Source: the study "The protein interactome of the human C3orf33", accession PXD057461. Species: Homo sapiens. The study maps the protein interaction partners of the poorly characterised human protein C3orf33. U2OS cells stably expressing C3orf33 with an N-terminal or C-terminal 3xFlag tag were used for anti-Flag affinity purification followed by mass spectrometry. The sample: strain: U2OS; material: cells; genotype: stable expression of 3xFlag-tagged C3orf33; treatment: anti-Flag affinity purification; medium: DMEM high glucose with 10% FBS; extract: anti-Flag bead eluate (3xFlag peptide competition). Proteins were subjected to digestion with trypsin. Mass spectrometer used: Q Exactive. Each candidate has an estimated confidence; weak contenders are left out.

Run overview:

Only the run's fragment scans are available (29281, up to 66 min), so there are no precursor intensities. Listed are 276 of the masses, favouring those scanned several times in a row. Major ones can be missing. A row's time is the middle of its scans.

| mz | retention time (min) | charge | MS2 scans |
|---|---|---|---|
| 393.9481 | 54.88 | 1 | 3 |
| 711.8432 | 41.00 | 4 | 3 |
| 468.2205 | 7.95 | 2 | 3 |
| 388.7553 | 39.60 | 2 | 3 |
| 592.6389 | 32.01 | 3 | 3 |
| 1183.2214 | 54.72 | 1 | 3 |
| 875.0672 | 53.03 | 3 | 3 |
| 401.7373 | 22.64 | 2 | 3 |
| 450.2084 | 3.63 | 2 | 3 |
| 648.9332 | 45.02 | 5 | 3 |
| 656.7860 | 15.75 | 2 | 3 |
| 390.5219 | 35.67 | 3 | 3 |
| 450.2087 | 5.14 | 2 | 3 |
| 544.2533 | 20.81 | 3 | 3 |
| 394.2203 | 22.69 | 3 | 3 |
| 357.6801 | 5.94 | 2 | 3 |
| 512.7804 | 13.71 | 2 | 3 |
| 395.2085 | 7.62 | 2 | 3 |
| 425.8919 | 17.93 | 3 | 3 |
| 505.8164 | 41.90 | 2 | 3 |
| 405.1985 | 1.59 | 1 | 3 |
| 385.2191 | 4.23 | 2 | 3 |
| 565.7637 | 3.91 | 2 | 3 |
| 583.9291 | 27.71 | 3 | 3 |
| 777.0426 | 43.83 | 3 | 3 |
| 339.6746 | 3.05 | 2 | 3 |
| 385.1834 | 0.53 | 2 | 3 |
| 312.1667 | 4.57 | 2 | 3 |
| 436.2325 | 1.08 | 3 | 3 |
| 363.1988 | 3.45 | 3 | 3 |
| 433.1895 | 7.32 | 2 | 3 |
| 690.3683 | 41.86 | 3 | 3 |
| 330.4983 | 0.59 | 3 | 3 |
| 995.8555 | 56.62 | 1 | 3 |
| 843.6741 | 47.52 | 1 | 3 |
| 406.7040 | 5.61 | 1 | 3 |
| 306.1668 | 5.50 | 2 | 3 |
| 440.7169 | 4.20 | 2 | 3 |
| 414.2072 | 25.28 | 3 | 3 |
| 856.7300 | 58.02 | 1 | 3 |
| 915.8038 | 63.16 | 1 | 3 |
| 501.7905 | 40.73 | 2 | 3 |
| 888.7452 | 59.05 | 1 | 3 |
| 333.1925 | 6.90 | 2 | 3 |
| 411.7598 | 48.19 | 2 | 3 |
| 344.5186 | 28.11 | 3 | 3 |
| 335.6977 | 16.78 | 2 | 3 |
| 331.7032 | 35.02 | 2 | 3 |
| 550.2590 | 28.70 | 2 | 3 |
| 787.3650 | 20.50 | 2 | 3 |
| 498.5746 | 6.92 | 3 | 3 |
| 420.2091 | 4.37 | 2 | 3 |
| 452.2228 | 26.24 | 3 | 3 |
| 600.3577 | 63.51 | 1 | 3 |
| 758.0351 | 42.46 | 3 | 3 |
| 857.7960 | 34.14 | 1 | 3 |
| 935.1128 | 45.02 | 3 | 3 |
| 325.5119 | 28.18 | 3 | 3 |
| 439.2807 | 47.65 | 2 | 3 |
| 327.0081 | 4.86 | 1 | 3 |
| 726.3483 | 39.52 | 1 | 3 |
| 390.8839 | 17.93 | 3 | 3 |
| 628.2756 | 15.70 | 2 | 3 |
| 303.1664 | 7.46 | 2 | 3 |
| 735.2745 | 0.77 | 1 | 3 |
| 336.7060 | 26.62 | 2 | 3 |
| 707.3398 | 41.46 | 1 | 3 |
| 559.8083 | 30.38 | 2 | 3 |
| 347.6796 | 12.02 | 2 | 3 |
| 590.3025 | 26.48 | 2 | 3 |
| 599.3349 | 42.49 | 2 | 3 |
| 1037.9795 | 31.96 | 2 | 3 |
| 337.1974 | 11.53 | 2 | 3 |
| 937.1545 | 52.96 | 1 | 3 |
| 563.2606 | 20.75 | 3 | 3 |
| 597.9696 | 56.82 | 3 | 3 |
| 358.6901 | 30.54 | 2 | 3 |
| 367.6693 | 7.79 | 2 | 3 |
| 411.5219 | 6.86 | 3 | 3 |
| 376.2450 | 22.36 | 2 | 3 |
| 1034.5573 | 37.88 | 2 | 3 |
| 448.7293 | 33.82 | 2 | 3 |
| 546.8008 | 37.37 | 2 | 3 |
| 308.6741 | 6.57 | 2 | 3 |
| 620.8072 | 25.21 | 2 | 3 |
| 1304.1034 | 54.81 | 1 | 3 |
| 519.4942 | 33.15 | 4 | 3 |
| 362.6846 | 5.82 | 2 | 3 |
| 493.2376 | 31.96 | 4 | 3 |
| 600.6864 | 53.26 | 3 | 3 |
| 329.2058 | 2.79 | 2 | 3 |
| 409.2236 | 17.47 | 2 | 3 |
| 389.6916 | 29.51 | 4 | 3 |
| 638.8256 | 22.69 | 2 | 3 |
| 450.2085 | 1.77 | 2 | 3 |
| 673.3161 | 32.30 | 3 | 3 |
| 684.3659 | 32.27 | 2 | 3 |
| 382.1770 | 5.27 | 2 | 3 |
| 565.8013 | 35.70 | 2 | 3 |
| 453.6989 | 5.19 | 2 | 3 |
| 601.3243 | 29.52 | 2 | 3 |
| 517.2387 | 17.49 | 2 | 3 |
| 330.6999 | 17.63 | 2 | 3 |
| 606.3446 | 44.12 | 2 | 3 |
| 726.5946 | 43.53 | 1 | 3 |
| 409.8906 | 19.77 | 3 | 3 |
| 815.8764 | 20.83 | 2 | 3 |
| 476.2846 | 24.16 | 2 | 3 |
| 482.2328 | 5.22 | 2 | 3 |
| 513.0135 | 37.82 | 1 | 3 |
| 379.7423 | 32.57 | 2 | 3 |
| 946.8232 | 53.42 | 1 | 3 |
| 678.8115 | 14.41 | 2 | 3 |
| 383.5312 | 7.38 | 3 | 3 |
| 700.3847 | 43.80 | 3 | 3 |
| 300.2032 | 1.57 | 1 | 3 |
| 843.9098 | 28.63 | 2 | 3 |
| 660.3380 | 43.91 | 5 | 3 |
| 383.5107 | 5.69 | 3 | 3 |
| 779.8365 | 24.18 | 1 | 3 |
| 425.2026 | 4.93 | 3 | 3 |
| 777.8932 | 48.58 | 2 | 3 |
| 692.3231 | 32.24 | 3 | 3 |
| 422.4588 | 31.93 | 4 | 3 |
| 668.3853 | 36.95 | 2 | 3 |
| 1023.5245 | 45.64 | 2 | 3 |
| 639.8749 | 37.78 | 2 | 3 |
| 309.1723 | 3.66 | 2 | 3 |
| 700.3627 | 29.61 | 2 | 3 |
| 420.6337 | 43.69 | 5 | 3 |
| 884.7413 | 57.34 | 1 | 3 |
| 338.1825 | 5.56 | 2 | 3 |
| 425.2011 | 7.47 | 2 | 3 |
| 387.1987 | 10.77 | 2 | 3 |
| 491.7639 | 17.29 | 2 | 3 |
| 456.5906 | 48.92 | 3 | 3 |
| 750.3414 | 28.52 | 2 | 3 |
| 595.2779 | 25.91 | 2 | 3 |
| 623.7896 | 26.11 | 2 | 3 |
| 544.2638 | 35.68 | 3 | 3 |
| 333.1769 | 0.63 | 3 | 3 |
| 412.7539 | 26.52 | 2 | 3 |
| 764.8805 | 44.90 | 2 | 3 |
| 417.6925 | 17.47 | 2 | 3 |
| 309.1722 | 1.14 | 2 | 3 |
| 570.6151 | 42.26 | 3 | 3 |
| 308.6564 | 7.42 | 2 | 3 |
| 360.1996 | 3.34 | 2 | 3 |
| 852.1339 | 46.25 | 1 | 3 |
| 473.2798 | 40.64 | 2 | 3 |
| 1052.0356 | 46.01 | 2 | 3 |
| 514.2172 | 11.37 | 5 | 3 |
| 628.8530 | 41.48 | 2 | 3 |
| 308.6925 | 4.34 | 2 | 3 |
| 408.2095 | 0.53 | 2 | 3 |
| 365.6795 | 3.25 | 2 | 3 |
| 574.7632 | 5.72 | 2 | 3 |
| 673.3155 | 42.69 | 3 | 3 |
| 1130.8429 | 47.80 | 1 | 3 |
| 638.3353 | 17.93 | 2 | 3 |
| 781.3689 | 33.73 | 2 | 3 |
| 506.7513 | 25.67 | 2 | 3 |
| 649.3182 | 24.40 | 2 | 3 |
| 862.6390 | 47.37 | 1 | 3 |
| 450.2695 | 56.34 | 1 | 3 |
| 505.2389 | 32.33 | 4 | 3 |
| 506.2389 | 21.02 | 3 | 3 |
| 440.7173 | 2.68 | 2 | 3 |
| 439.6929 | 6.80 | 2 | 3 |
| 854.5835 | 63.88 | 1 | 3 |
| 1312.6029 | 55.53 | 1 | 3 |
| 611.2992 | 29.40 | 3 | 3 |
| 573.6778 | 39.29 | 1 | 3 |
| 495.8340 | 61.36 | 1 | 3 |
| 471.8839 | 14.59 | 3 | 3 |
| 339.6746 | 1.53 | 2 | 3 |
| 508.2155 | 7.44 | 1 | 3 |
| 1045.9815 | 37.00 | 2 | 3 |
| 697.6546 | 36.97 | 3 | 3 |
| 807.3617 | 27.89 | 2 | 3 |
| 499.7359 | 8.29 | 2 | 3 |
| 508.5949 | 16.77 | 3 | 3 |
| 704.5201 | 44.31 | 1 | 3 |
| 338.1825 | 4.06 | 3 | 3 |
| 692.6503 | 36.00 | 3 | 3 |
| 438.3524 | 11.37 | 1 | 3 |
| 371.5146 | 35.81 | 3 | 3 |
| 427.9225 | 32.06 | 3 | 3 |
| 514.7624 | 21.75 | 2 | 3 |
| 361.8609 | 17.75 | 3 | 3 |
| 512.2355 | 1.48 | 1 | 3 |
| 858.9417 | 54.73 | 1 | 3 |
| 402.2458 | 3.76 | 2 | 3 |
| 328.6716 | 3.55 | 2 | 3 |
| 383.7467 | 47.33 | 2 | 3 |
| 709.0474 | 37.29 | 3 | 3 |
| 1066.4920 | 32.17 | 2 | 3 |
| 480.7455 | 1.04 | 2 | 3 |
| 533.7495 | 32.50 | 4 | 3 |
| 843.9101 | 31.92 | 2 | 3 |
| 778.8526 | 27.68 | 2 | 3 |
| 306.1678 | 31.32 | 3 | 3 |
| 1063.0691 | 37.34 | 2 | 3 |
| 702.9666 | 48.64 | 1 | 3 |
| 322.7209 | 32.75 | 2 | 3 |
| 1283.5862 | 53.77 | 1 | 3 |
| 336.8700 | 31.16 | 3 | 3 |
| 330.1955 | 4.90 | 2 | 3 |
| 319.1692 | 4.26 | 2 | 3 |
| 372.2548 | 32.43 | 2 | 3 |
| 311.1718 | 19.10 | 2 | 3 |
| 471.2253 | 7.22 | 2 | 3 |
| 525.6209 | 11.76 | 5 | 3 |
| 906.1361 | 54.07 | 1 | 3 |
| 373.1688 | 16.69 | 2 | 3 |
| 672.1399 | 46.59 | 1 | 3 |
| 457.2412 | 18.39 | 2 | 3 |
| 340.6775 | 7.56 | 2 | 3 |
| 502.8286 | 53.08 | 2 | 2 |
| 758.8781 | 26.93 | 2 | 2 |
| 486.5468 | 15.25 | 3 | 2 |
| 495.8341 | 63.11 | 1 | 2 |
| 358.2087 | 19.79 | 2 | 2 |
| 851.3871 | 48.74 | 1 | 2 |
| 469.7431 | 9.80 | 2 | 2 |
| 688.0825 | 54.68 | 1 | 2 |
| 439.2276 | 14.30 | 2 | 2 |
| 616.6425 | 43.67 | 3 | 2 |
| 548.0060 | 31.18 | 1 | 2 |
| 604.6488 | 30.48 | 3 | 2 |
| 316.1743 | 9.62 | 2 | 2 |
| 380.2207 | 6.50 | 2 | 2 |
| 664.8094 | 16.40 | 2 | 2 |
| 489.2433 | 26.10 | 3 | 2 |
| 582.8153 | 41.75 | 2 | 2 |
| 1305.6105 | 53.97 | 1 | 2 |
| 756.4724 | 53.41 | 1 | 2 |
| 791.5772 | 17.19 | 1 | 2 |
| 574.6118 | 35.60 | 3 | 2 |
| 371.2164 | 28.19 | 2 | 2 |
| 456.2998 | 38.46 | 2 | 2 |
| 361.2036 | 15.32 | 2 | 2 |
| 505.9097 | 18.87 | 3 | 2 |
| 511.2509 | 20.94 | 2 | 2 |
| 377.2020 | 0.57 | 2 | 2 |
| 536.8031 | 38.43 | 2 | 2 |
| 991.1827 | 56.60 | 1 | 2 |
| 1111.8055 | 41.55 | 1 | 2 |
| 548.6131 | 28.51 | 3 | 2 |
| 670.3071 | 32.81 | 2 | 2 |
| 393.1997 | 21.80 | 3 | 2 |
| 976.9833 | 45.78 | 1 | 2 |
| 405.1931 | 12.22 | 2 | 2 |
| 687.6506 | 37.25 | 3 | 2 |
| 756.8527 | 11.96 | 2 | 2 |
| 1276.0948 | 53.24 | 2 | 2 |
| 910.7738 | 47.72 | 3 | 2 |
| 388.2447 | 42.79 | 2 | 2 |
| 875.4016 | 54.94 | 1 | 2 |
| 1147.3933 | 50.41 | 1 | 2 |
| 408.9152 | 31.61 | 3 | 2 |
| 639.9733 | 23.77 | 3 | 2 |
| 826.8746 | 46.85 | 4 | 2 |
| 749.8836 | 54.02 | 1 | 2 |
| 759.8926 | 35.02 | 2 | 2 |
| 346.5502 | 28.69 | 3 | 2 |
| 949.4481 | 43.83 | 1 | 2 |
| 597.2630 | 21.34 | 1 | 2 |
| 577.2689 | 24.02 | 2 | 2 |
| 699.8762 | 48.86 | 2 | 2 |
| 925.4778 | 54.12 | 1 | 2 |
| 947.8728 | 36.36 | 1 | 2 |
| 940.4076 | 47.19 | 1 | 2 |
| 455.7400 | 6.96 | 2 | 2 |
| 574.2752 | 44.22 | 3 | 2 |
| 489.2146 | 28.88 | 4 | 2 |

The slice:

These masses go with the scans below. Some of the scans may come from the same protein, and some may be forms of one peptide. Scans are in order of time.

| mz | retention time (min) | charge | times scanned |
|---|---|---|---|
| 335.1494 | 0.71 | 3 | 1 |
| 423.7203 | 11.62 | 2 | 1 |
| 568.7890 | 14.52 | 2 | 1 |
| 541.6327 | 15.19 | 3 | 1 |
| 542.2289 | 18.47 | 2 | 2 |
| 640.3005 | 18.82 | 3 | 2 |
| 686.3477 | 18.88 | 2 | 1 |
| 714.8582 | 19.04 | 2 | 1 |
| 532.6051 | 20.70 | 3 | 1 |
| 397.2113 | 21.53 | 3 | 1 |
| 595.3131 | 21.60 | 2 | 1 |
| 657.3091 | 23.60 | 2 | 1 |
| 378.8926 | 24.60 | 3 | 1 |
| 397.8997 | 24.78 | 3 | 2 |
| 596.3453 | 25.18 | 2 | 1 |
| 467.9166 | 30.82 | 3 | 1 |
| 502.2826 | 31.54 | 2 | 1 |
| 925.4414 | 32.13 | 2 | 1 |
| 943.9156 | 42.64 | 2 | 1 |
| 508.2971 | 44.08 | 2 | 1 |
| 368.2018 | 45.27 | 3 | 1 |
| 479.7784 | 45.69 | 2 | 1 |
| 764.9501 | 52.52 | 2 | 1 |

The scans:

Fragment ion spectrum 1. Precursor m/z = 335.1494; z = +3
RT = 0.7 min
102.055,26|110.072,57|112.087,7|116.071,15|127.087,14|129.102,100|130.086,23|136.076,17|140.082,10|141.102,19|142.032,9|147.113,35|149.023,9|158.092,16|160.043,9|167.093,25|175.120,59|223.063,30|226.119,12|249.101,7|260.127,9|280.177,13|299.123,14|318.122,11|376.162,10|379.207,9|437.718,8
Interpreted peaks: -
Suggested sequence: unidentified

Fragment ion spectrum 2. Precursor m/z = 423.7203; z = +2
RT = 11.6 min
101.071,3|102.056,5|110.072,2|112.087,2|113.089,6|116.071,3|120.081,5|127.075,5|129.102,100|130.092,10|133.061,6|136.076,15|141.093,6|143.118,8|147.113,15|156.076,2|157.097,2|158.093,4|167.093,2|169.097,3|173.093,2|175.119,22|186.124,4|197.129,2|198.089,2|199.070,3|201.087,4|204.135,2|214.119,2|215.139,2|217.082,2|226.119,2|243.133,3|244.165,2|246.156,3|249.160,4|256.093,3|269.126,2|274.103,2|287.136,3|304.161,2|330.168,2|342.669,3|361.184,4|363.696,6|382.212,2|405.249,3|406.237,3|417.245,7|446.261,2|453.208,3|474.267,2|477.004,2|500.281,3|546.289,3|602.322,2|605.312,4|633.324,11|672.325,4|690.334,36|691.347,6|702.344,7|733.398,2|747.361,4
Interpreted peaks:
ion	m/z
y1 +R	175.119
y2 +E	304.161
y3 +I	417.245
y4 +E	546.289
y5 +S	633.324
y6 +G	690.334
b1 +[+57.0215]-V	157.097
b2 +G	214.119
b6	672.325
y1-NH3	158.093
y2-NH3	287.136
a1	129.102
a2	186.124
int SE-H2O	199.070
int EI-CO	215.139
int SE	217.082
int EI	243.133
int GSE-H2O	256.093
int GSE	274.103
int SEI	330.168
imm E	102.056
imm R-NH3	112.087
Suggested sequence: [+57.0215]-VGSEIER
Chance of being right: 85%
Other candidates: none close

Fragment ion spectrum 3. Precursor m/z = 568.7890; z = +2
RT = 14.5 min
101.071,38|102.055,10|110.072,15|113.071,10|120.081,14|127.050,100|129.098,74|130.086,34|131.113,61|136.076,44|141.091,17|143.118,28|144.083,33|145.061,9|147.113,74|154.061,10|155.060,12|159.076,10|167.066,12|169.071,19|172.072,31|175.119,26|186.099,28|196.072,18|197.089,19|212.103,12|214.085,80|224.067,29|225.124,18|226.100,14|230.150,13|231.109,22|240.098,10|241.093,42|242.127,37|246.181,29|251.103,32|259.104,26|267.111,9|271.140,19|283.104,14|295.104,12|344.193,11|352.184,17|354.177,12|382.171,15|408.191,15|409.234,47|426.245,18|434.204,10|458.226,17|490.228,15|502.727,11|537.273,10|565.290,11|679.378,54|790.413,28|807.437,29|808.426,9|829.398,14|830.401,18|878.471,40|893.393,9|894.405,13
Interpreted peaks:
ion	m/z
y1 +K	147.113
y2 +V	246.181
y6	679.378
y7 +Q	807.437
y8 +A	878.471
b1 +[+57.0215]-N	172.072
b2 +S	259.104
y1-NH3	130.086
y7-NH3	790.413
b2-H2O	241.093
a2	231.109
int GNV	271.140
int GNVY	434.204
imm Q	101.071
imm Y	136.076
Suggested sequence: [+57.0215]-NSAQGNVYVK
Chance of being right: 85%
Other candidates: none close

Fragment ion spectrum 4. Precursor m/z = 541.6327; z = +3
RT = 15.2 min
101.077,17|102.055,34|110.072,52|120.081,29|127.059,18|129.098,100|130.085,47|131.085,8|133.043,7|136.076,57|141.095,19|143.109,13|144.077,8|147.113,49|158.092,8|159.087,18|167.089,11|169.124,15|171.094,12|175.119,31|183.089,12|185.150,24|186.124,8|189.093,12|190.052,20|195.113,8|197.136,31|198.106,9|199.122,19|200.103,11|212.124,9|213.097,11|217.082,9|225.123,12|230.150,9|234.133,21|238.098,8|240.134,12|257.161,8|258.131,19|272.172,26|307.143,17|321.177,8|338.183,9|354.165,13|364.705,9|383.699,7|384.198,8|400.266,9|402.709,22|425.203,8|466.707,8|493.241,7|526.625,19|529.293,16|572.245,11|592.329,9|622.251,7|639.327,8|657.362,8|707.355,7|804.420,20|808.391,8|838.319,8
Interpreted peaks: -
Suggested sequence: unknown

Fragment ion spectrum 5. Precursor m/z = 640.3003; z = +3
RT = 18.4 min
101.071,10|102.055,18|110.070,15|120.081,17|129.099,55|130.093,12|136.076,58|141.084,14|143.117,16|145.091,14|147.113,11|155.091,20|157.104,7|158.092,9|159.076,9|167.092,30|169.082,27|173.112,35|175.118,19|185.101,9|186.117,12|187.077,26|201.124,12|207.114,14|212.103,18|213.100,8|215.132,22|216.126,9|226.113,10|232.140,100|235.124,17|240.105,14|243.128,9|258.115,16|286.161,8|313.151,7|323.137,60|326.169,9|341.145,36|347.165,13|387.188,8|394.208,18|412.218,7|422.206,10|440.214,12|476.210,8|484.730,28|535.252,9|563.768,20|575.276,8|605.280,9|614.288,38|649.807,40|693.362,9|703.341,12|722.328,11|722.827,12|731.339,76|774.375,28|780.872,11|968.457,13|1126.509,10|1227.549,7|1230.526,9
Interpreted peaks:
ion	m/z
y1 +R	175.118
y2 +G	232.140
y3 +D	347.165
y4 +E	476.210
y5 +V	575.276
y6 +Q	703.341
y7 +A	774.375
y8 +H[+57.0215]	968.457
y8 2+	484.730
y9 2+ +T	535.252
y10 +G	1126.509
y10 2+	563.768
y11 2+ +T	614.288
y12 2+ +A	649.807
y13 2+ +Y	731.339
y14 2+ +V	780.872
y1-NH3	158.092
y11-H2O 2+	605.280
y13-H2O 2+	722.328
y13-NH3 2+	722.827
b4-H2O	341.145
b5-H2O	440.214
a1	102.055
a2	159.076
int TV	201.124
imm Q	101.071
imm H	110.070
imm Y	136.076
Suggested sequence: EGATVYATGTH[+57.0215]AQVEDGR
Chance of being right: 90%
Other candidates: none close

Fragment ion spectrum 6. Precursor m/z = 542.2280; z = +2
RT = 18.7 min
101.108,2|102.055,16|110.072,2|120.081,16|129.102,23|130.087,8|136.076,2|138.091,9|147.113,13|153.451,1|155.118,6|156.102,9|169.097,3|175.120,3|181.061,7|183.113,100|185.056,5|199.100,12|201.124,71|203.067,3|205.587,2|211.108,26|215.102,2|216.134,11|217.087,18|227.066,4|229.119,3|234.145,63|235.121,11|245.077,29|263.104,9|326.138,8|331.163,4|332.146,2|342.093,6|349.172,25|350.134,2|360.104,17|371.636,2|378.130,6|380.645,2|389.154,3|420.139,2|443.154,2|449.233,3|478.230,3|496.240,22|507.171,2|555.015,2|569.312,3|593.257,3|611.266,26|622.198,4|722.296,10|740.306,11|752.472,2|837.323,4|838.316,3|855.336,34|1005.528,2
Interpreted peaks:
ion	m/z
y1 +K	147.113
y2 +S	234.145
y3 +D	349.172
y4 +F	496.240
y5 +D	611.266
y6 +E	740.306
y7 +D	855.336
b2 +EV	229.119
y1-H2O	129.102
y1-NH3	130.087
y2-H2O	216.134
y3-H2O	331.163
y3-NH3	332.146
y4-H2O	478.230
y5-H2O	593.257
y6-H2O	722.296
y7-H2O	837.323
y7-NH3	838.316
b2-H2O	211.108
b3-H2O	326.138
a1	102.055
a2	201.124
int DS-H2O	185.056
int DS	203.067
int VD	215.102
int DE-H2O	227.066
int DE	245.077
int DF	263.104
int DED-H2O	342.093
int FDS	350.134
int DED	360.104
int DFD	378.130
int DEDF	507.171
imm K	101.108
imm F	120.081
Suggested sequence: EVDEDFDSK
Chance of being right: 99%
Other candidates: none close

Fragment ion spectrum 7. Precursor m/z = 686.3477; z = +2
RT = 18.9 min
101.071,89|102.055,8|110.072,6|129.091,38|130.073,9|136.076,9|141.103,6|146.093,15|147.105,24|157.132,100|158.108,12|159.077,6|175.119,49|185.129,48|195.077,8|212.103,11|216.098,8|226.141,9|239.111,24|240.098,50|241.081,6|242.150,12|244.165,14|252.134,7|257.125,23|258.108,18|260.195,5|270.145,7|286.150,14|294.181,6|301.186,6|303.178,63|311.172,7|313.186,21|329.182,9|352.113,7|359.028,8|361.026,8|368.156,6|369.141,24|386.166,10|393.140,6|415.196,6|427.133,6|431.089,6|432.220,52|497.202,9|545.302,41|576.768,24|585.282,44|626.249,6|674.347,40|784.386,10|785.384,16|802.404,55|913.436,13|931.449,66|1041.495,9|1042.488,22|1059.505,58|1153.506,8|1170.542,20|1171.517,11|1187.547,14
Interpreted peaks:
ion	m/z
y1 +R	175.119
y2 +Q	303.178
y3 +E	432.220
y4 +I	545.302
y5 +E	674.347
y6 +Q	802.404
y7 +E	931.449
y8 +Q	1059.505
b2 +AL	185.129
b3 +Q	313.186
y2-NH3	286.150
y3-NH3	415.196
y6-H2O	784.386
y6-NH3	785.384
y7-H2O	913.436
y8-H2O	1041.495
y8-NH3	1042.488
y9-NH3	1170.542
y9-H2O 2+	585.282
a2	157.132
int QE-H2O	240.098
int LQ	242.150
int QQ	257.125
int QE	258.108
int QQE-H2O	368.156
int QQE	386.166
imm Q	101.071
imm E	102.055
Suggested sequence: ALQQEQEIEQR
Chance of being right: 99%
Other candidates: none close

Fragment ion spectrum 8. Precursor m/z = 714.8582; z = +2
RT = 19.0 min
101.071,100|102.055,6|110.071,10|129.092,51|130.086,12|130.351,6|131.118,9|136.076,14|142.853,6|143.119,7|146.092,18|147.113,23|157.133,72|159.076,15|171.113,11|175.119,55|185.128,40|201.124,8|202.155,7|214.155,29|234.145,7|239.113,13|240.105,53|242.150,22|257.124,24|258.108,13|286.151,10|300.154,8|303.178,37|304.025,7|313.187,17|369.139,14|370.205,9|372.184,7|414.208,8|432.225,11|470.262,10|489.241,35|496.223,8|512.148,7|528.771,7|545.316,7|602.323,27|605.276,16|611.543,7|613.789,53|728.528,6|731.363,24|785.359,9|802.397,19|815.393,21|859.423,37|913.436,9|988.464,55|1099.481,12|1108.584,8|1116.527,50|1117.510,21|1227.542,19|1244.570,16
Against scan 7, the neutral mass is about 57.02 Da heavier. Recurring here: scan 7's b2, b3, y1 and y2. Moved by the same mass: that scan's y3 to 489.241, y4 to 602.323, y5 to 731.363, y6 to 859.423, y7 to 988.464.
Interpreted peaks:
ion	m/z
y1 +R	175.119
y2 +Q	303.178
y3 +E[+57.0215]	489.241
y4 +I	602.323
y5 +E	731.363
y6 +Q	859.423
y7 +E	988.464
y8 +Q	1116.527
y9 +Q	1244.570
b2 +AL	185.128
b3 +Q	313.187
y2-NH3	286.151
y8-NH3	1099.481
y9-NH3	1227.542
y9-H2O 2+	613.789
a2	157.133
int LQ-CO	214.155
int LQ	242.150
int QQ	257.124
int QE	258.108
int IE[+57.0215]	300.154
int LQQ	370.205
imm Q	101.071
imm E	102.055
Suggested sequence: ALQQEQEIE[+57.0215]QR
Chance of being right: 70%
Other candidates: none close

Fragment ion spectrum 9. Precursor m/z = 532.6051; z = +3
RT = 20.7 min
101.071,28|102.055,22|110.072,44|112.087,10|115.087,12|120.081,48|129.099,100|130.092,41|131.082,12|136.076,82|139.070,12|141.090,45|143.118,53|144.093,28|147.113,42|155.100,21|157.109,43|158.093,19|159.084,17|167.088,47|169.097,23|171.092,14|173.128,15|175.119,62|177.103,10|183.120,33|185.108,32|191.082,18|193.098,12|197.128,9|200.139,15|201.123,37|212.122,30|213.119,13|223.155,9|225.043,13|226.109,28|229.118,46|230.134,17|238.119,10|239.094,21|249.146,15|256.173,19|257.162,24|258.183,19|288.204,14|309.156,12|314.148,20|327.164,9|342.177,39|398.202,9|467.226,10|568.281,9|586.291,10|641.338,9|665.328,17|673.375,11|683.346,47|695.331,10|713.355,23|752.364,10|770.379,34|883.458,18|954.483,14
Interpreted peaks:
ion	m/z
y1 +K	147.113
y5	586.291
y6 +P	683.346
y6 2+	342.177
y7 +S	770.379
y8 +L	883.458
b2 +LD	229.118
y5-H2O	568.281
y7-H2O	752.364
b8-H2O	695.331
a2	201.123
int PAGT	327.164
int PAGTA	398.202
imm H	110.072
Suggested sequence: LDSPAGTALSPSGH[+57.0215]TK
Chance of being right: 35%
Other candidates: none close

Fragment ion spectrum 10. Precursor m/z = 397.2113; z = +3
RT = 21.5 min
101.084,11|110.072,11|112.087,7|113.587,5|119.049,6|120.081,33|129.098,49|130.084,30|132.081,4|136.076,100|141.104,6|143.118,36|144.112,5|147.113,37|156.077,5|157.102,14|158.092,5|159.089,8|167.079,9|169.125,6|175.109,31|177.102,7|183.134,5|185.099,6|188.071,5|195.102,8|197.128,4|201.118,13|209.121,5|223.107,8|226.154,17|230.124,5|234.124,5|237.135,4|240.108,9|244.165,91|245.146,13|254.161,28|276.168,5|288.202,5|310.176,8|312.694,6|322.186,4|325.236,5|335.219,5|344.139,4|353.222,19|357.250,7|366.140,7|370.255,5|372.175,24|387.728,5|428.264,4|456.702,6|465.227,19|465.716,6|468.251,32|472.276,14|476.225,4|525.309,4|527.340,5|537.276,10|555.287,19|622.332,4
Interpreted peaks:
ion	m/z
y1 +K	147.113
y2 +P	244.165
y3 +I	357.250
y4 +D	472.276
b2 +RP	254.161
b4 +VD	468.251
b5 +S	555.287
y2-H2O	226.154
b2-NH3	237.135
b3-H2O	335.219
b5-H2O	537.276
a3	325.236
int PV	197.128
imm R-NH3	112.087
imm Y	136.076
Suggested sequence: RPVDSYDIPK
Chance of being right: 99%
Other candidates: none close

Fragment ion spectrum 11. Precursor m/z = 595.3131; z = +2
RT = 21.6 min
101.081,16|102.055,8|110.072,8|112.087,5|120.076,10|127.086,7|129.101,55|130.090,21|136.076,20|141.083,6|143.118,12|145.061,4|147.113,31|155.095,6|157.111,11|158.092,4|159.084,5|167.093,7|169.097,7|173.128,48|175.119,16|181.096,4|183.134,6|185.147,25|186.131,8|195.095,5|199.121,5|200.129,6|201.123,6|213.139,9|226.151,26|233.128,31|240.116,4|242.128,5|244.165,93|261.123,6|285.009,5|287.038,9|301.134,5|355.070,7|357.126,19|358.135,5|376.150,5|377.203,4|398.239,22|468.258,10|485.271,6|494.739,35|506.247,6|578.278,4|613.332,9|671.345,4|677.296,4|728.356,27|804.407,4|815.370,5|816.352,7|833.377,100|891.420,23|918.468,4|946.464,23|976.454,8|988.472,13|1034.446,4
The same neutral mass as scan 10, at another charge and at about the same time. Shared peaks include that scan's b4, y1 and y2.
Interpreted peaks:
ion	m/z
y1 +K	147.113
y2 +P	244.165
b4	468.258
b7 +SYD	833.377
b8 +I	946.464
y1-H2O	129.101
b7-H2O	815.370
b7-NH3	816.352
a8	918.468
imm R-NH3	112.087
imm Y	136.076
Suggested sequence: RPVDSYDIPK
Chance of being right: 90%
Other candidates: none close

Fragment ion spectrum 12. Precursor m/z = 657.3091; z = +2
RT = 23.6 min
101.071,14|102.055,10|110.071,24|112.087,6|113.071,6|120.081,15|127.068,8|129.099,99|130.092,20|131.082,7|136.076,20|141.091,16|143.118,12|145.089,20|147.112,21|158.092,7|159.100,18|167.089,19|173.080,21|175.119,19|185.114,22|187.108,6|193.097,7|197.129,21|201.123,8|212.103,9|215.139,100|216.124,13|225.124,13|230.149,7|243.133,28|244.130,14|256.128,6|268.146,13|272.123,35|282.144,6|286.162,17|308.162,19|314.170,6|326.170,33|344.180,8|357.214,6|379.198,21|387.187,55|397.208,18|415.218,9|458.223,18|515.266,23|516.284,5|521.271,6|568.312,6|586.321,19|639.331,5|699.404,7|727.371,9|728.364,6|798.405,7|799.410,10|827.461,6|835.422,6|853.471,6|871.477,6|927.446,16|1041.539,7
Interpreted peaks: -
Suggested sequence: no reliable match

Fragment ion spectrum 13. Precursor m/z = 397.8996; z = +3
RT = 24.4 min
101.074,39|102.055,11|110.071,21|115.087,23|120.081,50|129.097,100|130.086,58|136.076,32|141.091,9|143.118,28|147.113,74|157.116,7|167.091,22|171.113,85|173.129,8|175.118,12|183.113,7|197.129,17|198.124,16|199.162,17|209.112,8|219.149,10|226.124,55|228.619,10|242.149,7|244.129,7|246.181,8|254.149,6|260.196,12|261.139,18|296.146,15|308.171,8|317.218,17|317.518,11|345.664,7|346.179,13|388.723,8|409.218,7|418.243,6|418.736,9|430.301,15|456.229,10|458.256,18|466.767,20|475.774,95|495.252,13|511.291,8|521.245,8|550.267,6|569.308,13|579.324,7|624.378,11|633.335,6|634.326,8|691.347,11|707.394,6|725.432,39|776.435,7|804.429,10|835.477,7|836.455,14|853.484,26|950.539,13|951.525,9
Interpreted peaks:
ion	m/z
y1 +K	147.113
y2 +L	260.196
y3 +G	317.218
y4 +L	430.301
y5 +H[+57.0215]	624.378
y6 +T	725.432
y7 +Q	853.484
y8 +P	950.539
y8 2+	475.774
y8 3+	317.518
y9 2+ +A	511.291
b2 +LG	171.113
b3 +A	242.149
y1-NH3	130.086
y7-H2O	835.477
y7-NH3	836.455
y7-H2O 2+	418.243
y7-NH3 2+	418.736
y8-H2O 2+	466.767
a2	143.118
int H[+57.0215]L	308.171
int TH[+57.0215]L	409.218
int PQTH[+57.0215]	521.245
int PQTH[+57.0215]L	634.326
int PQTH[+57.0215]LG	691.347
imm H	110.071
Suggested sequence: LGAPQTH[+57.0215]LGLK
Chance of being right: 90%
Other candidates: none close

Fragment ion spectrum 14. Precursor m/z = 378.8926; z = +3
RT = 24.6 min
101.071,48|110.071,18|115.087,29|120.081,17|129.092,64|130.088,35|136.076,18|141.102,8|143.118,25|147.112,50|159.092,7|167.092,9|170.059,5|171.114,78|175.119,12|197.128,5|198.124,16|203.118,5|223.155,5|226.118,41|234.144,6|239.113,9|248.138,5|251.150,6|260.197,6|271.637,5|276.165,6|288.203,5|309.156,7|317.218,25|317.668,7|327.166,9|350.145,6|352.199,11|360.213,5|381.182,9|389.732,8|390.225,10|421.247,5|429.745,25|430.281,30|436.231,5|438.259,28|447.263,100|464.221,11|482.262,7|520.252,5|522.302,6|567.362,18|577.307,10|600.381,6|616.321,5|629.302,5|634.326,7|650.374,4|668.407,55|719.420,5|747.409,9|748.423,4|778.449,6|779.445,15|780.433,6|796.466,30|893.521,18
Against scan 13, this peptide measures about 57.02 Da lighter. Recurring here: scan 13's b2, y1, y2 and y3. Shifted by that mass, divided by the ion's charge: that scan's y5 to 567.362, y6 to 668.407, y7 to 796.466, y8 to 893.521, y8 2+ to 447.263.
Interpreted peaks:
ion	m/z
y1 +K	147.112
y2 +L	260.197
y3 +G	317.218
y5 +HL	567.362
y6 +T	668.407
y7 +Q	796.466
y8 +P	893.521
y8 2+	447.263
b2 +LG	171.114
y1-NH3	130.088
y7-H2O	778.449
y7-NH3	779.445
y7-H2O 2+	389.732
y7-NH3 2+	390.225
y8-H2O 2+	438.259
a2	143.118
int PQ-CO	198.124
int HL-CO	223.155
int PQ	226.118
int TH	239.113
int HL	251.150
int PQT-H2O	309.156
int PQT	327.166
int THL	352.199
int PQTH	464.221
int PQTHL	577.307
int PQTHLG	634.326
imm Q	101.071
imm H	110.071
Suggested sequence: LGAPQTHLGLK
Chance of being right: 99%
Other candidates: none close

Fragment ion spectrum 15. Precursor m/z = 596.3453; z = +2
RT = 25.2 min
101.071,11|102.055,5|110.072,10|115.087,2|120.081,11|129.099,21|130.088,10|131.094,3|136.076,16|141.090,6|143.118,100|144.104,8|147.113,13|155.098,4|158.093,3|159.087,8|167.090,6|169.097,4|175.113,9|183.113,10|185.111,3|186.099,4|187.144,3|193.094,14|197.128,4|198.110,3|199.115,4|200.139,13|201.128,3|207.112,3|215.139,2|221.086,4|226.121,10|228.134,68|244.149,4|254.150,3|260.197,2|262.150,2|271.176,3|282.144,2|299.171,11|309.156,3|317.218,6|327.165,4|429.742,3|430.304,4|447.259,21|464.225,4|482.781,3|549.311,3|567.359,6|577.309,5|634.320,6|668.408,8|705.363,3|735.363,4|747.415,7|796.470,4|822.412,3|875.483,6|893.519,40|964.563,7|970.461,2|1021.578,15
The same neutral mass as scan 13, at another charge. A modification may sit on another residue here, which would move the fragments between the two sites. Shared peaks include that scan's y1, y2, y3 and y4.
Interpreted peaks:
ion	m/z
y1 +K	147.113
y2 +L	260.197
y3 +G	317.218
y4 +L	430.304
y5 +H	567.359
y6 +T	668.408
y7 +Q	796.470
y8 +P	893.519
y8 2+	447.259
y9 +A	964.563
y9 2+	482.781
y10 +G	1021.578
b2 +[+57.0215]-LG	228.134
b3 +A	299.171
b8	875.483
y1-NH3	130.088
a1	143.118
a2	200.139
a3	271.176
int AP	169.097
int PQT-H2O	309.156
int PQT	327.165
int PQTH	464.225
int PQTHL	577.309
imm Q	101.071
imm H	110.072
Suggested sequence: [+57.0215]-LGAPQTHLGLK
Chance of being right: 85%
Other candidates: none close

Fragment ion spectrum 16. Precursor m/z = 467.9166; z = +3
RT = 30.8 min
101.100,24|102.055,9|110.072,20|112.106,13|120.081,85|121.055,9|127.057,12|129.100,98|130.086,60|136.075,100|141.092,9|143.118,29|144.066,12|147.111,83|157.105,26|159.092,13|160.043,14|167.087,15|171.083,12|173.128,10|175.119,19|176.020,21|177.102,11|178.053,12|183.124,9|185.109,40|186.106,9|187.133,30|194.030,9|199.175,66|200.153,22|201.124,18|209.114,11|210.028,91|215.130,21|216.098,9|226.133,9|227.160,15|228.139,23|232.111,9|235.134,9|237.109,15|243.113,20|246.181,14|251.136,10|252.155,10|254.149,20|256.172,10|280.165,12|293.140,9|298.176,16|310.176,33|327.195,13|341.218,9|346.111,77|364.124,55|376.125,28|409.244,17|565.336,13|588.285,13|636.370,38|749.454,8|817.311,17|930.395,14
Interpreted peaks:
ion	m/z
y1 +K	147.111
y2 +V	246.181
y10 2+	588.285
y1-NH3	130.086
imm E	102.055
imm H	110.072
imm F	120.081
Suggested sequence: LISSDGH[+57.0215]EFIVK
Chance of being right: 25%
Other candidates: [+57.0215]-LISSDGHEFIVK (prob. 5%); LISSDGHE[+57.0215]FIVK (prob. 5%)
Too few site-determining ions to place the modification firmly.

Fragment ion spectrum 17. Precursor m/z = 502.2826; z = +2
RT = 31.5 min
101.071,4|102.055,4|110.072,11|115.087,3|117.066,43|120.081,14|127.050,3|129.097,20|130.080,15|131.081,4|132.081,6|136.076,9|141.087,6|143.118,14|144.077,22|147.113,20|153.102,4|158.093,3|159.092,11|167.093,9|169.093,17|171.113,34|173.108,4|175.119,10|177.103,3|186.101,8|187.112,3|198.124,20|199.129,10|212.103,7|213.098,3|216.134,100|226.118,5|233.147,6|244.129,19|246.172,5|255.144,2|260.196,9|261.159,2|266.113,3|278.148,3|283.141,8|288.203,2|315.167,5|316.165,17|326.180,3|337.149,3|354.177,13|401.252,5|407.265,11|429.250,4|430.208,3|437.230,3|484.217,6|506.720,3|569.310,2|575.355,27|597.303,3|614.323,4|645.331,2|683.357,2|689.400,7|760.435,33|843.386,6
Interpreted peaks:
ion	m/z
y1 +K	147.113
y2 +L	260.196
y3 +F	407.265
y5 +PA	575.355
y6 +N	689.400
y7 +A	760.435
b2 +[+57.0215]-SV	244.129
b3 +A	315.167
b6 +NPA	597.303
b2-H2O	226.118
a1	117.066
a2	216.134
int VA-CO	143.118
int VA	171.113
int NP	212.103
int FL	261.159
int ANP	283.141
int PAF	316.165
int ANPA	354.177
int PAFL	429.250
int NPAF	430.208
imm F	120.081
Suggested sequence: [+57.0215]-SVANPAFLK
Chance of being right: 70%
Other candidates: none close

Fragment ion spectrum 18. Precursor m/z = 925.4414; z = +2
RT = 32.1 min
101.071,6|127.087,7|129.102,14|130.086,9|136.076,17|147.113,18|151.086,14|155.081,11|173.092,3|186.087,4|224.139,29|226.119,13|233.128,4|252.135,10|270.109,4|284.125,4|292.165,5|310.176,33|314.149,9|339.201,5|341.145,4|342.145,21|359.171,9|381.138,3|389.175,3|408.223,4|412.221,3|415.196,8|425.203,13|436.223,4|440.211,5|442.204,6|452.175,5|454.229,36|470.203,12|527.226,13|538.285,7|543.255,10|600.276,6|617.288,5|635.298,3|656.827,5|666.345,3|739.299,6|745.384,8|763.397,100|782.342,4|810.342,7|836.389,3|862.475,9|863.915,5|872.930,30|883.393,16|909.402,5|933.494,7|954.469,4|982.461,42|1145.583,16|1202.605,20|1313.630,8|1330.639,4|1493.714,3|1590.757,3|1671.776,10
Interpreted peaks: -
Suggested sequence: not identified

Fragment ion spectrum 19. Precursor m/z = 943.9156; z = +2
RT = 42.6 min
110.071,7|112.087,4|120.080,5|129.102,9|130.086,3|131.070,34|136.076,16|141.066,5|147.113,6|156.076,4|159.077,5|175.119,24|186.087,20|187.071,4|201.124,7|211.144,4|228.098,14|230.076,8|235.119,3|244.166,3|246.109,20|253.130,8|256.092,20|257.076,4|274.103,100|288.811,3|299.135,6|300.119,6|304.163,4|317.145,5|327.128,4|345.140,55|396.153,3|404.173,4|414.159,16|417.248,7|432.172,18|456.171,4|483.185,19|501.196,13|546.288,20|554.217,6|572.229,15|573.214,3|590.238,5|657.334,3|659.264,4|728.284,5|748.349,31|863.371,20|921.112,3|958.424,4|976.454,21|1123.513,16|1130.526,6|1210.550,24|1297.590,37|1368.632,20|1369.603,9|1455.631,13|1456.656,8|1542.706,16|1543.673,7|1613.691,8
Interpreted peaks:
ion	m/z
y1 +R	175.119
y2 +E	304.163
y3 +L	417.248
y4 +E	546.288
y6 +SD	748.349
y7 +D	863.371
y8 +L	976.454
y9 +F	1123.513
y10 +S	1210.550
y11 +S	1297.590
y12 +A	1368.632
y13 +S	1455.631
y14 +S	1542.706
b1 +[+57.0215]-T	159.077
b2 +D	274.103
b3 +A	345.140
b4 +S	432.172
b6 +SA	590.238
b2-H2O	256.092
b3-H2O	327.128
b4-H2O	414.159
b5-H2O	501.196
b6-H2O	572.229
b7-H2O	659.264
a2	246.109
a3	317.145
int DA	187.071
imm R-NH3	112.087
imm F	120.080
Suggested sequence: [+57.0215]-TDASSASSFLDSDELER
Chance of being right: 90%
Other candidates: none close

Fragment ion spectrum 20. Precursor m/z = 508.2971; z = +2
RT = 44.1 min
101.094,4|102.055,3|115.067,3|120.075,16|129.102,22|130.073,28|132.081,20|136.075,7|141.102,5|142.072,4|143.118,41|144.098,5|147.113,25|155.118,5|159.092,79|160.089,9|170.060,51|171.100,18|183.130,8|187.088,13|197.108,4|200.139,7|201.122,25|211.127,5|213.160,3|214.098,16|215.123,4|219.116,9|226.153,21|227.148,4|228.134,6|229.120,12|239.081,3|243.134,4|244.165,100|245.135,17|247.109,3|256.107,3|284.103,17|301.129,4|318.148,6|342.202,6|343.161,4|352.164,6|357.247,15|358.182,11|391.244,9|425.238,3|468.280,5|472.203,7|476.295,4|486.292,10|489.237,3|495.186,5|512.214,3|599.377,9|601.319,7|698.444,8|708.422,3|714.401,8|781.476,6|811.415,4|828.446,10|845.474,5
Interpreted peaks:
ion	m/z
y1 +K	147.113
y2 +P	244.165
y3 +L	357.247
y4 +E	486.292
y5 +L	599.377
y6 +V	698.444
y7 +M[+15.9949]	845.474
b3 +GLM[+15.9949]	318.148
y1-H2O	129.102
y2-H2O	226.153
y4-H2O	468.280
y7-CH4SO	781.476
y7-NH3	828.446
a2	143.118
precursor-CH4SO 2+	476.295
int VLE	342.202
int M[+15.9949]VLE	489.237
imm E	102.055
Suggested sequence: GLM[+15.9949]VLELPK
Chance of being right: 99%
Other candidates: none close

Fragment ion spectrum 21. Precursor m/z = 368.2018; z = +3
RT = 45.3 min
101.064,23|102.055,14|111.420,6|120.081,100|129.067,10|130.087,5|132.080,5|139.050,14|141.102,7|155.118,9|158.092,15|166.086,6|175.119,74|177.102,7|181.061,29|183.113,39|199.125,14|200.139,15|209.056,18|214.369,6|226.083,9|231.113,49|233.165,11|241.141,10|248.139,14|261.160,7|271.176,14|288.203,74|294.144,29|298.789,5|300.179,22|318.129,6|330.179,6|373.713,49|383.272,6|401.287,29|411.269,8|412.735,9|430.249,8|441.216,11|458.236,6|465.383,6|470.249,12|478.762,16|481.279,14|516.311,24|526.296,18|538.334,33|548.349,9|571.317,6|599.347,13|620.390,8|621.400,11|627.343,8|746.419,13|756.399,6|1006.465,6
Interpreted peaks:
ion	m/z
y1 +R	175.119
y2 +I	288.203
y3 +L	401.287
y4 +D	516.311
y6 +TE	746.419
y6 2+	373.713
y7 2+ +I	430.249
b4	458.236
y1-NH3	158.092
y2-NH3	271.176
y5-H2O	627.343
imm E	102.055
Suggested sequence: GWITEDLIR
Chance of being right: 99%
Other candidates: none close

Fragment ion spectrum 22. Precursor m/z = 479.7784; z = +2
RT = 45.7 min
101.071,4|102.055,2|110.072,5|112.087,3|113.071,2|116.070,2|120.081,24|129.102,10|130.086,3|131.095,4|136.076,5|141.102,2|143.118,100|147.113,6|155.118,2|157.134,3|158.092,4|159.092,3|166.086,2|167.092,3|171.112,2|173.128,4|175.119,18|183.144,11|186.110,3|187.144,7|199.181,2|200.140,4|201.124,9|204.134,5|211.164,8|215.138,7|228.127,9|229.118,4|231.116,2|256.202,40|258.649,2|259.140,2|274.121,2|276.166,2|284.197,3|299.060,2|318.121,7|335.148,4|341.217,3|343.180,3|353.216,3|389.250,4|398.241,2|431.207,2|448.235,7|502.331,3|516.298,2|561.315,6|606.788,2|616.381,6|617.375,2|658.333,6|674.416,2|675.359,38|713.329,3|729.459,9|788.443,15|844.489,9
Interpreted peaks:
ion	m/z
y1 +R	175.119
y2 +C[+57.0215]	335.148
y3 +L	448.235
y4 +L	561.315
y5 +N	675.359
y6 +L	788.443
b1 +[+57.0215]-L	171.112
b2 +L	284.197
b3 +N	398.241
y1-NH3	158.092
y2-NH3	318.121
y3-NH3	431.207
y5-NH3	658.333
a1	143.118
a2	256.202
int LC[+57.0215]	274.121
int LNL	341.217
imm R-NH3	112.087
Suggested sequence: [+57.0215]-LLNLLC[+57.0215]R
Chance of being right: 90%
Other candidates: none close

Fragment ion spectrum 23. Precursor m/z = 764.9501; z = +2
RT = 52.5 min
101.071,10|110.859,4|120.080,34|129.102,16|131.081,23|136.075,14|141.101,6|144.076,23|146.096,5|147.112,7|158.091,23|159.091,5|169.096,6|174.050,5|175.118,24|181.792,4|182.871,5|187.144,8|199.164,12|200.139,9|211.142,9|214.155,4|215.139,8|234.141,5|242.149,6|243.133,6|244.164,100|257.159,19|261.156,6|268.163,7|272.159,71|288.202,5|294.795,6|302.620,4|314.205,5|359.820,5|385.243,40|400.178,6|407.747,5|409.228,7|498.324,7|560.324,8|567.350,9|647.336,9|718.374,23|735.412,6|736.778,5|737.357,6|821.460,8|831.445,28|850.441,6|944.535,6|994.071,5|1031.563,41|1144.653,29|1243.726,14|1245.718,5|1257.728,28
Interpreted peaks:
ion	m/z
y1 +R	175.118
y5	647.336
y6 +A	718.374
y7 +L	831.445
y8 +L	944.535
y9 +S	1031.563
y10 +L	1144.653
y11 +L	1257.728
b2 +[+57.0215]-TL	272.159
b3 +L	385.243
b4 +L	498.324
y1-NH3	158.091
b5-H2O	567.350
a1	131.081
a2	244.164
int EI-CO	215.139
int EI	243.133
int LLS	314.205
Suggested sequence: [+57.0215]-TLLLSLLATEIER
Chance of being right: 65%
Other candidates: none close

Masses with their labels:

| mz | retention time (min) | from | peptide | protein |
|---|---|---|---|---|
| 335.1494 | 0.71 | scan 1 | unlabelled | - |
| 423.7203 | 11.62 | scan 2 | [+57.0215]-VGSEIER | HNRNPM |
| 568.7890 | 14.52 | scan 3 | [+57.0215]-NSAQGNVYVK | RBM39 |
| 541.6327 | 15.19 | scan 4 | unlabelled | - |
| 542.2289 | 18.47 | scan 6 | EVDEDFDSK | EFHD2 |
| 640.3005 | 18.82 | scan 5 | EGATVYATGTH[+57.0215]AQVEDGR | PYCR1 |
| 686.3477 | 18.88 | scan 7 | ALQQEQEIEQR | GATAD2A (or a close relative) |
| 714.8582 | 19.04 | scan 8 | ALQQEQEIE[+57.0215]QR (uncertain) | GATAD2A (or a close relative), if the peptide is right |
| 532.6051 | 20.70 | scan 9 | LDSPAGTALSPSGH[+57.0215]TK (only a guess) | PYCR1, if the peptide is right |
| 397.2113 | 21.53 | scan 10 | RPVDSYDIPK | LMO7 |
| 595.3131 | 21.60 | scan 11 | RPVDSYDIPK | LMO7 |
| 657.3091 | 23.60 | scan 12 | unlabelled | - |
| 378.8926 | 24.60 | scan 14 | LGAPQTHLGLK | EFHD2 (or a close relative) |
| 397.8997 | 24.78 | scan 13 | LGAPQTH[+57.0215]LGLK | EFHD2 (or a close relative) |
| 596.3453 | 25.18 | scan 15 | [+57.0215]-LGAPQTHLGLK | EFHD2 (or a close relative) |
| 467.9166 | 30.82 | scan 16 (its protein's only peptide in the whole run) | LISSDGH[+57.0215]EFIVK (only a guess) | ELOC, if the peptide is right (rests on one peptide) |
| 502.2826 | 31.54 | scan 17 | [+57.0215]-SVANPAFLK (uncertain) | NUP88, if the peptide is right |
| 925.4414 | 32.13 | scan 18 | unlabelled | - |
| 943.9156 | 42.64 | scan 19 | [+57.0215]-TDASSASSFLDSDELER | RBM39 |
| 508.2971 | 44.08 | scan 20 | GLM[+15.9949]VLELPK | NUP88 |
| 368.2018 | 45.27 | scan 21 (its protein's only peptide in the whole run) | GWITEDLIR | DNAAF11 (rests on one peptide) |
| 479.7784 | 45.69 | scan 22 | [+57.0215]-LLNLLC[+57.0215]R | AAR2 |
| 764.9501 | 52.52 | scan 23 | [+57.0215]-TLLLSLLATEIER (uncertain) | PI4KA, if the peptide is right |

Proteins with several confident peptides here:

- Scans 3 and 19: 2 peptides of RNA-binding protein 39 (RBM39, Q14498). These scans cover residues 330-346 and 468-477 of its 530 residues.
- Scans 6, 13, 14 and 15: 2 peptides of EF-hand domain-containing protein D2 (EFHD2, Q96C19). These scans cover residues 124-134 and 139-147 of its 240 residues. 1 of the peptides could also come from a close relative.